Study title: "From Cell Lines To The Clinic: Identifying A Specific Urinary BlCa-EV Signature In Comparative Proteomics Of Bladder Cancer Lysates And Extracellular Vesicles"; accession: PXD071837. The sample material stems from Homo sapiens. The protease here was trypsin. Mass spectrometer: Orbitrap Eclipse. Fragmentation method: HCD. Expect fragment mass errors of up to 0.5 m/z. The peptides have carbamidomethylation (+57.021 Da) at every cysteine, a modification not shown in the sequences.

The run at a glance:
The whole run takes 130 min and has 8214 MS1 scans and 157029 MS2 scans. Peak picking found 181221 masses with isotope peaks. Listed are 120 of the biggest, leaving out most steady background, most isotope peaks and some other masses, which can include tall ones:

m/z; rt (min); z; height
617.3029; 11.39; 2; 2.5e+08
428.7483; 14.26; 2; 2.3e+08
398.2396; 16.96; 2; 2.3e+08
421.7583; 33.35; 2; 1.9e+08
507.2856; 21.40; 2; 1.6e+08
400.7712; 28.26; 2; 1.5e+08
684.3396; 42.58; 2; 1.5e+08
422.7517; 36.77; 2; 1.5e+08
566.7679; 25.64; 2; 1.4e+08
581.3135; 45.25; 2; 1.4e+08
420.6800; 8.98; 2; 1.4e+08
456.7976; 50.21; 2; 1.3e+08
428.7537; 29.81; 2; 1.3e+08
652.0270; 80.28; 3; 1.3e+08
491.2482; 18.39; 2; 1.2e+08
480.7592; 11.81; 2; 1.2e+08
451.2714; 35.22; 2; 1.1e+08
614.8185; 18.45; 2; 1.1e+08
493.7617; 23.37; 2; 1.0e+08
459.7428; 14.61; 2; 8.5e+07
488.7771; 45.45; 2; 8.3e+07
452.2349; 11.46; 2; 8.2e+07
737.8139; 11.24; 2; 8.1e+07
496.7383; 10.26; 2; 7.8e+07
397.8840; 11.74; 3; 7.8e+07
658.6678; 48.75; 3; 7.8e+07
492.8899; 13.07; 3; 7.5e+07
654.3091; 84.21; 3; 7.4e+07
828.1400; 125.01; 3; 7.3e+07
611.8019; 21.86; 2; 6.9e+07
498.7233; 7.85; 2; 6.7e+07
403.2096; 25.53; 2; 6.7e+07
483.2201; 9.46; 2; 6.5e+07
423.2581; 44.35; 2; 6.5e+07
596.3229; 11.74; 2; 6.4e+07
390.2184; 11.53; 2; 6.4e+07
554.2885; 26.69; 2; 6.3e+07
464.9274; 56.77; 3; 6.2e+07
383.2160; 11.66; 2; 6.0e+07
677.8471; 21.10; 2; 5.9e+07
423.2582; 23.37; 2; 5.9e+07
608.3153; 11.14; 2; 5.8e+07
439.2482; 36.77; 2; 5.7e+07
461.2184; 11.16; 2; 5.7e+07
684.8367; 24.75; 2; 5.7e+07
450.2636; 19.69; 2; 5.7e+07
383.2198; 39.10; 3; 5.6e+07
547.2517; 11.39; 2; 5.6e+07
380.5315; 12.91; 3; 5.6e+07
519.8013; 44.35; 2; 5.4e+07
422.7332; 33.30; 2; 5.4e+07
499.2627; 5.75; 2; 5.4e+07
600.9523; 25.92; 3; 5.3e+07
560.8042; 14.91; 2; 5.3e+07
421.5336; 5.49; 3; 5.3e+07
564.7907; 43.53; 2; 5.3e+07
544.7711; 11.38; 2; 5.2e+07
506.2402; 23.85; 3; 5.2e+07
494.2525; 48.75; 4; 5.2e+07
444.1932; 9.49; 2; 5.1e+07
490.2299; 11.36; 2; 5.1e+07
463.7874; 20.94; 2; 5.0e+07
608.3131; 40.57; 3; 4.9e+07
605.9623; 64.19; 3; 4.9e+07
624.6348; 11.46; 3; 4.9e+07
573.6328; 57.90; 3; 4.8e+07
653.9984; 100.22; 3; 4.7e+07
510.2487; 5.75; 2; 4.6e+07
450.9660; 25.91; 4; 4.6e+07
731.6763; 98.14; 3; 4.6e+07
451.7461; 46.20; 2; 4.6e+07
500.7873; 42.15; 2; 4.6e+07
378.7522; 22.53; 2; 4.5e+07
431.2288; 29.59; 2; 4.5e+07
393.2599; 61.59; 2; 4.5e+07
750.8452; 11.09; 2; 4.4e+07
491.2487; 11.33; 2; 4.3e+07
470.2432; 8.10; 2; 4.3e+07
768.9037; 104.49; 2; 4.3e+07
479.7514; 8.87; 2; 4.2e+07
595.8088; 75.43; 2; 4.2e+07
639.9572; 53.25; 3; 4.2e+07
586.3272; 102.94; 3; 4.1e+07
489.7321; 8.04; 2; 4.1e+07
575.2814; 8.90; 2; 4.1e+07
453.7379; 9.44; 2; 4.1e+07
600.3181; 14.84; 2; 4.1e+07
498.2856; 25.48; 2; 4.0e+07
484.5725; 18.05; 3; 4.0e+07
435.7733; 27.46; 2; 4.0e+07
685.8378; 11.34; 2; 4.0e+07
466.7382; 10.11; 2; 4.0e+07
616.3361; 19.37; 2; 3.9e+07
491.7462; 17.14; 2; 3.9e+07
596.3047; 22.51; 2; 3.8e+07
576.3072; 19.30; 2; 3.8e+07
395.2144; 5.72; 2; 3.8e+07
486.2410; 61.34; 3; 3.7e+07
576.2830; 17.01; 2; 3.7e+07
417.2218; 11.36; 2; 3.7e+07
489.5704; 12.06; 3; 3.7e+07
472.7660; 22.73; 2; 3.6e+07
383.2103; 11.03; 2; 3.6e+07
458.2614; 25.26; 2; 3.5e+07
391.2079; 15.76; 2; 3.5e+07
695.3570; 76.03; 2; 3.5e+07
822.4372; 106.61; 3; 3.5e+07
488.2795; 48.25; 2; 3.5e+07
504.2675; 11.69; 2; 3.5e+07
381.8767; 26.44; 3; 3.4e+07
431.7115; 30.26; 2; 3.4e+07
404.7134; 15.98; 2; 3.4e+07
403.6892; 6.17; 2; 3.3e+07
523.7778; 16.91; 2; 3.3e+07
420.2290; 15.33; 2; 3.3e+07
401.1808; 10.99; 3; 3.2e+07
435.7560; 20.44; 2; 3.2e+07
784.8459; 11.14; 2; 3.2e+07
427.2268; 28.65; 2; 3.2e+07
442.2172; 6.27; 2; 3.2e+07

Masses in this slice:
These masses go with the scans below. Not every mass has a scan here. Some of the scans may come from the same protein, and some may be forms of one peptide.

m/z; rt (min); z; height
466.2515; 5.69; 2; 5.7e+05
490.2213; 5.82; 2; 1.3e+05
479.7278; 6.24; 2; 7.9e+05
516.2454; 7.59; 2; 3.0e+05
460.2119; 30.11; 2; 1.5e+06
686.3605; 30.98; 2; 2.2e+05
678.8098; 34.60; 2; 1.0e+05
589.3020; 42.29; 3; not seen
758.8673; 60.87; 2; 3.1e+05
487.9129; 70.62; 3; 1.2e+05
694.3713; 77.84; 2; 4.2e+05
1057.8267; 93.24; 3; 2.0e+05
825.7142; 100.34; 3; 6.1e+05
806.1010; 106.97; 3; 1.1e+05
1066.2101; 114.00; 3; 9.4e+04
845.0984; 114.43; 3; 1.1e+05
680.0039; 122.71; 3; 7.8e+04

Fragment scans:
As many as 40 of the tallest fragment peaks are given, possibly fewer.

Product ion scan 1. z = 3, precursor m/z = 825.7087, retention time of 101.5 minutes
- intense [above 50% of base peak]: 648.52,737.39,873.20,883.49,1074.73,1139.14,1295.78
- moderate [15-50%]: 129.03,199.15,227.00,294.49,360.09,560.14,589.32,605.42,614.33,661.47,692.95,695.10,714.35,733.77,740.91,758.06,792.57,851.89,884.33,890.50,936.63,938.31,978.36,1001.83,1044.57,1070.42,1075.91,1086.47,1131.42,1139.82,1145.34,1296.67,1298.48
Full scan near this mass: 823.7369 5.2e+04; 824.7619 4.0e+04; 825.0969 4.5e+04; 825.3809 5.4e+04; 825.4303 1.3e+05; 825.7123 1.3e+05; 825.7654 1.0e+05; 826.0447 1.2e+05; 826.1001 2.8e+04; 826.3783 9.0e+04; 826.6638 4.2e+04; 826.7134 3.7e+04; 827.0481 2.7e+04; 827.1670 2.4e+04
Hits: {"TPEFEEFN(+0.98)GKPDSLFFNDGQR": 0.85}
Protein: Anoctamin-6 (ANO6, Q4KMQ2)
Fragment ions: b2 at 199.15 | y3 at 360.09 | y5 at 589.32 | y11^2+ at 648.52 | y7 at 883.49 | y7 isotope at 884.33 | y16^2+ at 936.63 | y18^2+ at 1074.73 | y19^2+ at 1139.14 | y11 at 1295.78 | y11 isotope at 1296.67

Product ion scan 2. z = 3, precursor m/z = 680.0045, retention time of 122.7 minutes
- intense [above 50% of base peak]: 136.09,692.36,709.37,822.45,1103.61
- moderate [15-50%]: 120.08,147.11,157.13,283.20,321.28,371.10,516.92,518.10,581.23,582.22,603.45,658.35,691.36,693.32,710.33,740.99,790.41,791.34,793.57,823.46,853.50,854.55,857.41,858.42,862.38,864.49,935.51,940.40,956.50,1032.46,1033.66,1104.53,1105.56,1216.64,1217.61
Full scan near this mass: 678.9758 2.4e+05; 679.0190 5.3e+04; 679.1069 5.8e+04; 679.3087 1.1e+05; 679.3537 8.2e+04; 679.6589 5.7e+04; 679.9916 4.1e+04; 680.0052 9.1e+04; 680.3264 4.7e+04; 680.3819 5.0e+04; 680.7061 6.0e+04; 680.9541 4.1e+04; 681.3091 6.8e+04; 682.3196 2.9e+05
Hits: {"YFNVHELEALLQEMSSK": 0.99}
Protein: Transport and Golgi organization protein 1 homolog (MIA3, Q5JRA6)
Fragment ions: Imm-F at 120.08 | Imm-Y at 136.09 | y1 at 147.11 | a2 at 283.20 | y3 at 321.28 | b8^2+ at 516.92 | y5 at 581.23 | y5 isotope at 582.22 | y6-H2O at 691.36 | y6-NH3 at 692.36 | y6-NH3 isotope at 693.32 | y6 at 709.37 | y6 isotope at 710.33 | b6 at 790.41 | y7 at 822.45 | y7 isotope at 823.46 | y15^2+ at 864.49 | y8 at 935.51 | b8 at 1032.46 | b9 at 1103.61 | b9 isotope at 1104.53 | b10 at 1216.64 | b10 isotope at 1217.61

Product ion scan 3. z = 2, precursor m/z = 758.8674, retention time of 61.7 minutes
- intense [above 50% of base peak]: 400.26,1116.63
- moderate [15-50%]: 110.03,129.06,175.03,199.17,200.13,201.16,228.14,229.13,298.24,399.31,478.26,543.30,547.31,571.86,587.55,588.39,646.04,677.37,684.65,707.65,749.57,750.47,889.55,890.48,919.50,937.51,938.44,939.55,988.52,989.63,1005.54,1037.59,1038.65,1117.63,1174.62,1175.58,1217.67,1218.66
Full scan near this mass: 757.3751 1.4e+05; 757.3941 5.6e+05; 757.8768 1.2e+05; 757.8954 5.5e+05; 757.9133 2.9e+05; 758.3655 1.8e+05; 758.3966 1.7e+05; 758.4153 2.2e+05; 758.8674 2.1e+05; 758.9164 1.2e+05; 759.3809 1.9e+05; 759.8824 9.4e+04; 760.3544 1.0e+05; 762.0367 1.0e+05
Hits: {"(+42.01)-MARPQPCGPPHAR": 0.70, "FPEHELTFDPQR selected as M+1": 0.15}
Protein: Probable inactive peptidyl-prolyl cis-trans isomerase-like 6 (PPIL6, Q8IXY8), if the peptide is right
Fragment ions, taking the likeliest candidate: Imm-H at 110.03 | y1 at 175.03 | y2-H2O at 228.14 | p-H2O^2+ at 749.57 | b9 at 1037.59 | y10 at 1116.63 | y10 isotope at 1117.63

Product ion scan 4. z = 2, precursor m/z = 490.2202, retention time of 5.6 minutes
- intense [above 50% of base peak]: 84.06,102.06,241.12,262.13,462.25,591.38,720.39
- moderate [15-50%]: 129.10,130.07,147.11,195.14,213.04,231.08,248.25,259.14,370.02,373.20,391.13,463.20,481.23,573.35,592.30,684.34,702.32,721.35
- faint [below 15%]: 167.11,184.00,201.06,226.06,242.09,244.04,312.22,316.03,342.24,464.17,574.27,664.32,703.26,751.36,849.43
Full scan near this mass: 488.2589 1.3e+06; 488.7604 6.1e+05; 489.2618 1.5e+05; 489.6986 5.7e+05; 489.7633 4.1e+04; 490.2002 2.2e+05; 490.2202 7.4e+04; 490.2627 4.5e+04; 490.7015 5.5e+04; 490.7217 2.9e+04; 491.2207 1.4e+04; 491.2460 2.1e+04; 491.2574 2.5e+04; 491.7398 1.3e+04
Hits: {"NNSSDVDTK": 0.98}
Protein: Isoform 2 of CBP80/20-dependent translation initiation factor (CTIF, O43310-2) (or a close relative)
Fragment ions: y1-H2O at 129.10 | y1 at 147.11 | a2 at 201.06 | y2-NH3 at 231.08 | y2 at 248.25 | b3 at 316.03 | y4 at 462.25 | y4 isotope at 463.20 | p-H2O^2+ at 481.23 | y6 at 664.32 | y7 at 751.36

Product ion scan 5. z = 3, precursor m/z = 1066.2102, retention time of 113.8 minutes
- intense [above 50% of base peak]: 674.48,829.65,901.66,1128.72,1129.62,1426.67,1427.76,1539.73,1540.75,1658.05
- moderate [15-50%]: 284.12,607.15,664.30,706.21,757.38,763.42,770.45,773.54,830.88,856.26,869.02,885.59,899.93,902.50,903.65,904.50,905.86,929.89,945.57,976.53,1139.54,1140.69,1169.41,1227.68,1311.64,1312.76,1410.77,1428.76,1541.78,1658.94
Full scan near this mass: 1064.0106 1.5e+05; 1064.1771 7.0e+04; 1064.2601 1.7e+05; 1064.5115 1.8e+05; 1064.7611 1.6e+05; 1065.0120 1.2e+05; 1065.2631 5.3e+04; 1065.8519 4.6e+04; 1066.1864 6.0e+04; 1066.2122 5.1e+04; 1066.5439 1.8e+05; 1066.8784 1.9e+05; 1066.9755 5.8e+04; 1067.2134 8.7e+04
Hits: {"SSIYGRPGACYVDIPADFVNLQVNVNSIK": 0.90}
Protein: 2-hydroxyacyl-CoA lyase 1 (HACL1, Q9UJ83)
Fragment ions: b11^2+ at 607.15 | b6 at 664.30 | y6 at 674.48 | b14^2+ at 770.45 | y7 at 773.54 | y15^2+ at 829.65 | y8 at 901.66 | y8 isotope at 902.50 | y10 at 1128.72 | y10 isotope at 1129.62 | y11 at 1227.68 | b12 at 1311.64 | b13 at 1426.67 | b13 isotope at 1427.76 | b14 at 1539.73 | b14 isotope at 1540.75 | y15 at 1658.05 | y15 isotope at 1658.94

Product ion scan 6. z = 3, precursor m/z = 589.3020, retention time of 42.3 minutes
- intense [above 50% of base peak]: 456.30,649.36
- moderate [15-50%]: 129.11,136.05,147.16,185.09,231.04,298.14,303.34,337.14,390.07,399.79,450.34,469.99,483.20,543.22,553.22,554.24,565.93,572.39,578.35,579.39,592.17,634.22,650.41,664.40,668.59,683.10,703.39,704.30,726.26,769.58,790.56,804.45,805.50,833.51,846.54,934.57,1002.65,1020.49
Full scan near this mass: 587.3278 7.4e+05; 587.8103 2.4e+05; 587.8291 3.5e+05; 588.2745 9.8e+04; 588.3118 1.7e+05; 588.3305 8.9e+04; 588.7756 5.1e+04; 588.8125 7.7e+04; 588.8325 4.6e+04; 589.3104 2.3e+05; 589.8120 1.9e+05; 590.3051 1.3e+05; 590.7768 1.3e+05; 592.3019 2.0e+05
Hits: {"AQHLQAPSETCSPLVK": 0.99}
Protein: Synaptotagmin-15B (SYT15B, X6R8R1) (or a close relative)
Fragment ions: y1-H2O at 129.11 | y1 at 147.16 | b3 at 337.14 | b4 at 450.34 | y4 at 456.30 | y5 at 543.22 | y15^3+ at 565.93 | b5 at 578.35 | b6 at 649.36 | b6 isotope at 650.41 | y6 at 703.39 | y7 at 804.45 | b8 at 833.51 | y9 at 1020.49

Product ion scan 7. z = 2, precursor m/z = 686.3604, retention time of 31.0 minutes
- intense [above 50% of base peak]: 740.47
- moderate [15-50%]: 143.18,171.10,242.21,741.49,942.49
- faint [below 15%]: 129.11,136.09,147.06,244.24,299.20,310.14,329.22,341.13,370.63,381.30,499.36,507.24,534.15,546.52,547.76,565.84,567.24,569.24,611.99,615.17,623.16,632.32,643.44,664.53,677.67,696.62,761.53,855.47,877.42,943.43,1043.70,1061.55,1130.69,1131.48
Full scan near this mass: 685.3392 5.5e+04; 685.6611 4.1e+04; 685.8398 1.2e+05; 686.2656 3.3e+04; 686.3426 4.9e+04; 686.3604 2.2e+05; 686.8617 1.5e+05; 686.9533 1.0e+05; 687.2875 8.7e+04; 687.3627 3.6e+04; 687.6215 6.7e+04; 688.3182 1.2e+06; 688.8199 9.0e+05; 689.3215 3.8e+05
Hits: {"GIASTSDPPTANIK": 0.99}
Protein: Nucleoprotein TPR (TPR, P12270)
Fragment ions: y1-H2O at 129.11 | a2 at 143.18 | y1 at 147.06 | b2 at 171.10 | b3 at 242.21 | b4 at 329.22 | y7^2+ at 370.63 | b6-H2O at 499.36 | y5 at 546.52 | y11^2+ at 565.84 | b7 at 632.32 | y6 at 643.44 | p-H2O^2+ at 677.67 | y7 at 740.47 | y7 isotope at 741.49 | y8 at 855.47 | y9 at 942.49 | y10 at 1043.70 | y11 at 1130.69

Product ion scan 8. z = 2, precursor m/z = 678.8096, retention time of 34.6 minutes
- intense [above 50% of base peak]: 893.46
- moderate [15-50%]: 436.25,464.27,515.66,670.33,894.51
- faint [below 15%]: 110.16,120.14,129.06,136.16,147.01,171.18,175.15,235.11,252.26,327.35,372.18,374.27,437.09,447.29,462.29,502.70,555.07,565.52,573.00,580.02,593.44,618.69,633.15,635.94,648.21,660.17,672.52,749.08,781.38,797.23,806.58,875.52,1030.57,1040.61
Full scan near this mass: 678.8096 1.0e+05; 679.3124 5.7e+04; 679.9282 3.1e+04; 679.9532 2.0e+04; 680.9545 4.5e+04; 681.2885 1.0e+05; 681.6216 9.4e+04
Hits: {"PDNHPYCVGAAR": 0.99}
Protein: 2-hydroxyacyl-CoA lyase 1 (HACL1, Q9UJ83)
Fragment ions: Imm-H at 110.16 | Imm-Y at 136.16 | y1 at 175.15 | y4 at 374.27 | a4 at 436.25 | b4 at 464.27 | y9^2+ at 515.66 | y10^2+ at 573.00 | y8-H2O at 875.52 | y8 at 893.46 | y8 isotope at 894.51 | y9 at 1030.57 | b9 at 1040.61

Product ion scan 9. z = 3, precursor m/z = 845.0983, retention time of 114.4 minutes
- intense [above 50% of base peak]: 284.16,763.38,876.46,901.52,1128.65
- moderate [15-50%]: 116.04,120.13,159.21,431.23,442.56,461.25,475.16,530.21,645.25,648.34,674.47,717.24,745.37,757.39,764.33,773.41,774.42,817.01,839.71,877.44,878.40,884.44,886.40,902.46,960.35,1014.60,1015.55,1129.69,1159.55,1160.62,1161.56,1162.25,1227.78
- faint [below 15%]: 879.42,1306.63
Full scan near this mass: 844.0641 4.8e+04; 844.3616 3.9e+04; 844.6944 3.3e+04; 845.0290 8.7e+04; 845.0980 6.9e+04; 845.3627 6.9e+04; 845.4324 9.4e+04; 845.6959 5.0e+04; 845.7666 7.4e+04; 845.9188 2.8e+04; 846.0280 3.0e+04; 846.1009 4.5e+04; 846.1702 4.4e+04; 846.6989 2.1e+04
Against scan 5, this peptide measures about 663.34 Da lighter. Recurring here: that scan's y6, y7, y8, y10 and y11. Shifted by that mass: that scan's b12 to 648.34 (b6 here), b13 to 763.38 (b7 here), b14 to 876.46 (b8 here).
Hits: {"PGACYVDIPADFVNLQVNVNSIK": 0.99}
Protein: 2-hydroxyacyl-CoA lyase 1 (HACL1, Q9UJ83)
Fragment ions: Imm-F at 120.13 | y4 at 461.25 | b6 at 648.34 | y6 at 674.47 | y13^2+ or b7-H2O at 745.37 | b7 at 763.38 | b7 isotope at 764.33 | y7 at 773.41 | b15^2+ at 817.01 | b8 at 876.46 | b8 isotope at 877.44 | y8-NH3 at 884.44 | y16^2+ at 886.40 | y8 at 901.52 | y8 isotope at 902.46 | y9 at 1014.60 | y10 at 1128.65 | y10 isotope at 1129.69 | b11 at 1159.55 | b11 isotope at 1160.62 | y11 at 1227.78 | b12 at 1306.63

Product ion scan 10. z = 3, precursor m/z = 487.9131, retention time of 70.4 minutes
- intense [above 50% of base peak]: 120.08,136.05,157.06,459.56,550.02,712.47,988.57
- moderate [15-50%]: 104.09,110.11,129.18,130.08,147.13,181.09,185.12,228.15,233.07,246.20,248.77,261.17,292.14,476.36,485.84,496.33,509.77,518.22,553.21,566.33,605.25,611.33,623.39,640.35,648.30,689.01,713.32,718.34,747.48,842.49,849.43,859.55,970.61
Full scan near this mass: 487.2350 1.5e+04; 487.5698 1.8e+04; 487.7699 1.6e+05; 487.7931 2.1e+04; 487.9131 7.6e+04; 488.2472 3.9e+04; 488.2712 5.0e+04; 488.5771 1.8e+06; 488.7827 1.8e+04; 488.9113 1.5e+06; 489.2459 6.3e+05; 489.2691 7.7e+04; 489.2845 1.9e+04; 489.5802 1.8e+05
Hits: {"IHLQEEYDSSLK": 0.90}
Protein: DPY30 domain-containing protein 2 (DYDC2, Q96IM9)
Fragment ions: Imm-H at 110.11 | y1-H2O at 129.18 | Imm-Y at 136.05 | y1 at 147.13 | b2-H2O at 233.07 | y8^2+ at 485.84 | y9^2+ at 550.02 | y6 at 712.47 | y6 isotope at 713.32 | y8 at 970.61

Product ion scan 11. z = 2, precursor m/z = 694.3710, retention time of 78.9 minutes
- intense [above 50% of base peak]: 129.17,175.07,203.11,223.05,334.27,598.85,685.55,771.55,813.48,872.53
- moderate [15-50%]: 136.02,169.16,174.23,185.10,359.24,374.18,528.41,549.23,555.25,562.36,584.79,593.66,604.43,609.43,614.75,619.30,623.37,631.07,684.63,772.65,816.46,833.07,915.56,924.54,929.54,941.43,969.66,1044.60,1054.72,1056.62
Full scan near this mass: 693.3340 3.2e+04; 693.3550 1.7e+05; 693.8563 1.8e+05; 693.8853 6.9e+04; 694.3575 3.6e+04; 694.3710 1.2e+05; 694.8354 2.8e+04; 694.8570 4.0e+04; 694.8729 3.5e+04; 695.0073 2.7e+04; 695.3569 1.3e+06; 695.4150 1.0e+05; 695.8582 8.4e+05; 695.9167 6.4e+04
Hits: {"MAMLQEEPVIVK": 0.99}
Protein: Transport and Golgi organization protein 1 homolog (MIA3, Q5JRA6)
Fragment ions: y1-H2O at 129.17 | a2 at 175.07 | b2-H2O at 185.10 | b2 at 203.11 | b3 at 334.27 | y3 at 359.24 | y5 at 555.25 | y10^2+ at 593.66 | y6 at 684.63 | p-H2O^2+ at 685.55 | y7 at 813.48 | y8 at 941.43 | y9 at 1054.72

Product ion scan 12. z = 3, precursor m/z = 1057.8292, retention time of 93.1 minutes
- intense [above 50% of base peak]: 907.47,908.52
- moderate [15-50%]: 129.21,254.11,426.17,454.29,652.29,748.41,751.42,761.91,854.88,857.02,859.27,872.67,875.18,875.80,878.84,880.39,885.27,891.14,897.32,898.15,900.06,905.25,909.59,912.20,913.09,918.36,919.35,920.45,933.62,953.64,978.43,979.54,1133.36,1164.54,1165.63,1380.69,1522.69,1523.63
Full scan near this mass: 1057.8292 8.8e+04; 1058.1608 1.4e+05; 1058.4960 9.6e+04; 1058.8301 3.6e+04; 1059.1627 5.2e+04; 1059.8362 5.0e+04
Hits: {"PGAAEPEVGVPSSLSPSSPSSSWTETDVEER": 0.90}
Protein: 2',5'-phosphodiesterase 12 (PDE12, Q6L8Q7)
Fragment ions: b5 at 426.17 | b10^2+ at 454.29 | b7 at 652.29 | y6 at 748.41 | b8 at 751.42 | y13^2+ at 761.91 | y16^2+ at 897.32 | b10 at 907.47 | b10 isotope at 908.52 | y8 at 978.43 | y21^2+ at 1133.36 | y9 at 1164.54 | y9 isotope at 1165.63 | y13 at 1522.69 | y13 isotope at 1523.63

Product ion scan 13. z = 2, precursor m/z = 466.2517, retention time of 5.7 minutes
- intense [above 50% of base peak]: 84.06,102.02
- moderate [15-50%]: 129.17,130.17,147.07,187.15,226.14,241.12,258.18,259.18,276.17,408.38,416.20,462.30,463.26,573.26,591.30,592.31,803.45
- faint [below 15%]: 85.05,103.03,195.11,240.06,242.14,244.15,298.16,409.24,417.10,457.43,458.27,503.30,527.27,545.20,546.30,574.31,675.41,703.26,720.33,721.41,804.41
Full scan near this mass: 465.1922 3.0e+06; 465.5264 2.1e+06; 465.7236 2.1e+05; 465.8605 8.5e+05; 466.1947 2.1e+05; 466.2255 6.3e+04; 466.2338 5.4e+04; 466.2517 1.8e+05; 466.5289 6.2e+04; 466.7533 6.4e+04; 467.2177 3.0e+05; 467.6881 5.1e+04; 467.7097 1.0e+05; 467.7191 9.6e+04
Hits: {"AGEKNREK": 0.90, "AWERLEK": 0.10}
Protein: Mis18-binding protein 1 (MIS18BP1, Q6P0N0)
Fragment ions, taking the likeliest candidate: b2 at 129.17 | y1 at 147.07 | b3-H2O at 240.06 | b3 or y2-H2O at 258.18 | y2 at 276.17 | p-H2O^2+ at 457.43 | y4 at 546.30 | y6 at 803.45 | y6 isotope at 804.41

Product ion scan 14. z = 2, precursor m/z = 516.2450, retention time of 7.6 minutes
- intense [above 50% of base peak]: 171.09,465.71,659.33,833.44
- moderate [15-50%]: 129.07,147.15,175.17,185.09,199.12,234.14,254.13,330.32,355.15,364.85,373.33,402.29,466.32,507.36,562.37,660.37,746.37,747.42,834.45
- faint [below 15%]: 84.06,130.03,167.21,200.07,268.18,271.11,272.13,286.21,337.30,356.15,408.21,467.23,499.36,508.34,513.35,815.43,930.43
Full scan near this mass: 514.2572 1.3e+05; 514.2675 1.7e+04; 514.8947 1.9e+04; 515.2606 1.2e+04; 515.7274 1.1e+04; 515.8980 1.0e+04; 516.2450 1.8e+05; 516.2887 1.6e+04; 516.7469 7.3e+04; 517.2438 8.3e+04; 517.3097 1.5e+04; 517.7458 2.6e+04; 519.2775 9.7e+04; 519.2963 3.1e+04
Hits: {"TPSSPCPASK": 0.99}
Protein: Inner centromere protein (INCENP, Q9NQS7)
Fragment ions: y1-H2O at 129.07 | y1 at 147.15 | a2 at 171.09 | b2 at 199.12 | y2 at 234.14 | b3-H2O at 268.18 | b3 at 286.21 | y6^2+ at 330.32 | b4-H2O at 355.15 | y7-H2O^2+ at 364.85 | b4 at 373.33 | y4 at 402.29 | y8-H2O^2+ at 408.21 | y9^2+ at 465.71 | p-H2O^2+ at 507.36 | y5 at 562.37 | y6 at 659.33 | y6 isotope at 660.37 | y7 at 746.37 | y7 isotope at 747.42 | y8-H2O at 815.43 | y8 at 833.44 | y8 isotope at 834.45 | y9 at 930.43

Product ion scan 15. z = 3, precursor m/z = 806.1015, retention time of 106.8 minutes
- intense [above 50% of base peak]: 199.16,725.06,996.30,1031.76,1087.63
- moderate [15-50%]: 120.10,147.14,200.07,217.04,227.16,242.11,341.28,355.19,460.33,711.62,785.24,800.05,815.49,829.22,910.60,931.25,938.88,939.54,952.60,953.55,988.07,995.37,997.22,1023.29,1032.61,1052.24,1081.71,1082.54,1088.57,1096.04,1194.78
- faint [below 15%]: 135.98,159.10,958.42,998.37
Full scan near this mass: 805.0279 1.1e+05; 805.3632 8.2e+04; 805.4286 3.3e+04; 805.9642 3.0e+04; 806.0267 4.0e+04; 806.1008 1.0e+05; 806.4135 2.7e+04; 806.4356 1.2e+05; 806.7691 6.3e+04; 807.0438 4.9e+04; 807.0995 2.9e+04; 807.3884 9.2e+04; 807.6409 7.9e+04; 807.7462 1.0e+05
Hits: {"IIQANGYSFIN(+0.98)IEHGQAVSLLK": 0.65, "IIQAN(+0.98)GYSFINIEHGQAVSLLK": 0.20}
Protein: Erbin (ERBIN, Q96RT1)
Fragment ions, taking the likeliest candidate: Imm-F at 120.10 | Imm-Y at 135.98 | y1 at 147.14 | a2 at 199.16 | b2 at 227.16 | y2-H2O at 242.11 | b3 at 355.19 | y4 at 460.33 | y14^2+ at 785.24 | y8 at 815.49 | y15^2+ at 829.22 | y16^2+ at 910.60 | y17^2+ at 938.88 | y9 at 952.60 | y18^2+ at 996.30 | y19^2+ at 1031.76 | y10 at 1081.71 | y10 isotope at 1082.54 | y20^2+ at 1096.04 | y11 at 1194.78

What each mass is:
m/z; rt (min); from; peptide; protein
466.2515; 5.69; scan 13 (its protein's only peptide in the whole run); AGEKNREK; MIS18BP1 (rests on one peptide)
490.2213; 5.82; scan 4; NNSSDVDTK; CTIF (or a close relative)
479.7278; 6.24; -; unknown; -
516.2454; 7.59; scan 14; TPSSPCPASK; INCENP
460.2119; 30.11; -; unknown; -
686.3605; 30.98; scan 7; GIASTSDPPTANIK; TPR
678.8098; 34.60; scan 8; PDNHPYCVGAAR; HACL1
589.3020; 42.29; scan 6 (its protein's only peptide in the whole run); AQHLQAPSETCSPLVK; SYT15B (or a close relative) (rests on one peptide)
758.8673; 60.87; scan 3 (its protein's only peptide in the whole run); (+42.01)-MARPQPCGPPHAR (uncertain); PPIL6, if the peptide is right (rests on one peptide)
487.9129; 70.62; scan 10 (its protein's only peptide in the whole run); IHLQEEYDSSLK; DYDC2 (rests on one peptide)
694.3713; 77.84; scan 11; MAMLQEEPVIVK; MIA3
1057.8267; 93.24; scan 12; PGAAEPEVGVPSSLSPSSPSSSWTETDVEER; PDE12
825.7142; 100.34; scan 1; TPEFEEFN(+0.98)GKPDSLFFNDGQR; ANO6
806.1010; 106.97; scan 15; IIQANGYSFIN(+0.98)IEHGQAVSLLK (site uncertain); ERBIN
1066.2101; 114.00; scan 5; SSIYGRPGACYVDIPADFVNLQVNVNSIK; HACL1
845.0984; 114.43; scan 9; PGACYVDIPADFVNLQVNVNSIK; HACL1
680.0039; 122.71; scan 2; YFNVHELEALLQEMSSK; MIA3

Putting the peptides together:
- Scans 2 and 11: 2 peptides of Transport and Golgi organization protein 1 homolog (MIA3, Q5JRA6). These scans cover residues 942-958 and 1633-1644 of its 1907 residues.
- Scans 5, 8 and 9: 3 peptides of 2-hydroxyacyl-CoA lyase 1 (HACL1, Q9UJ83). These scans cover residues 157-185 and 255-266 of its 578 residues.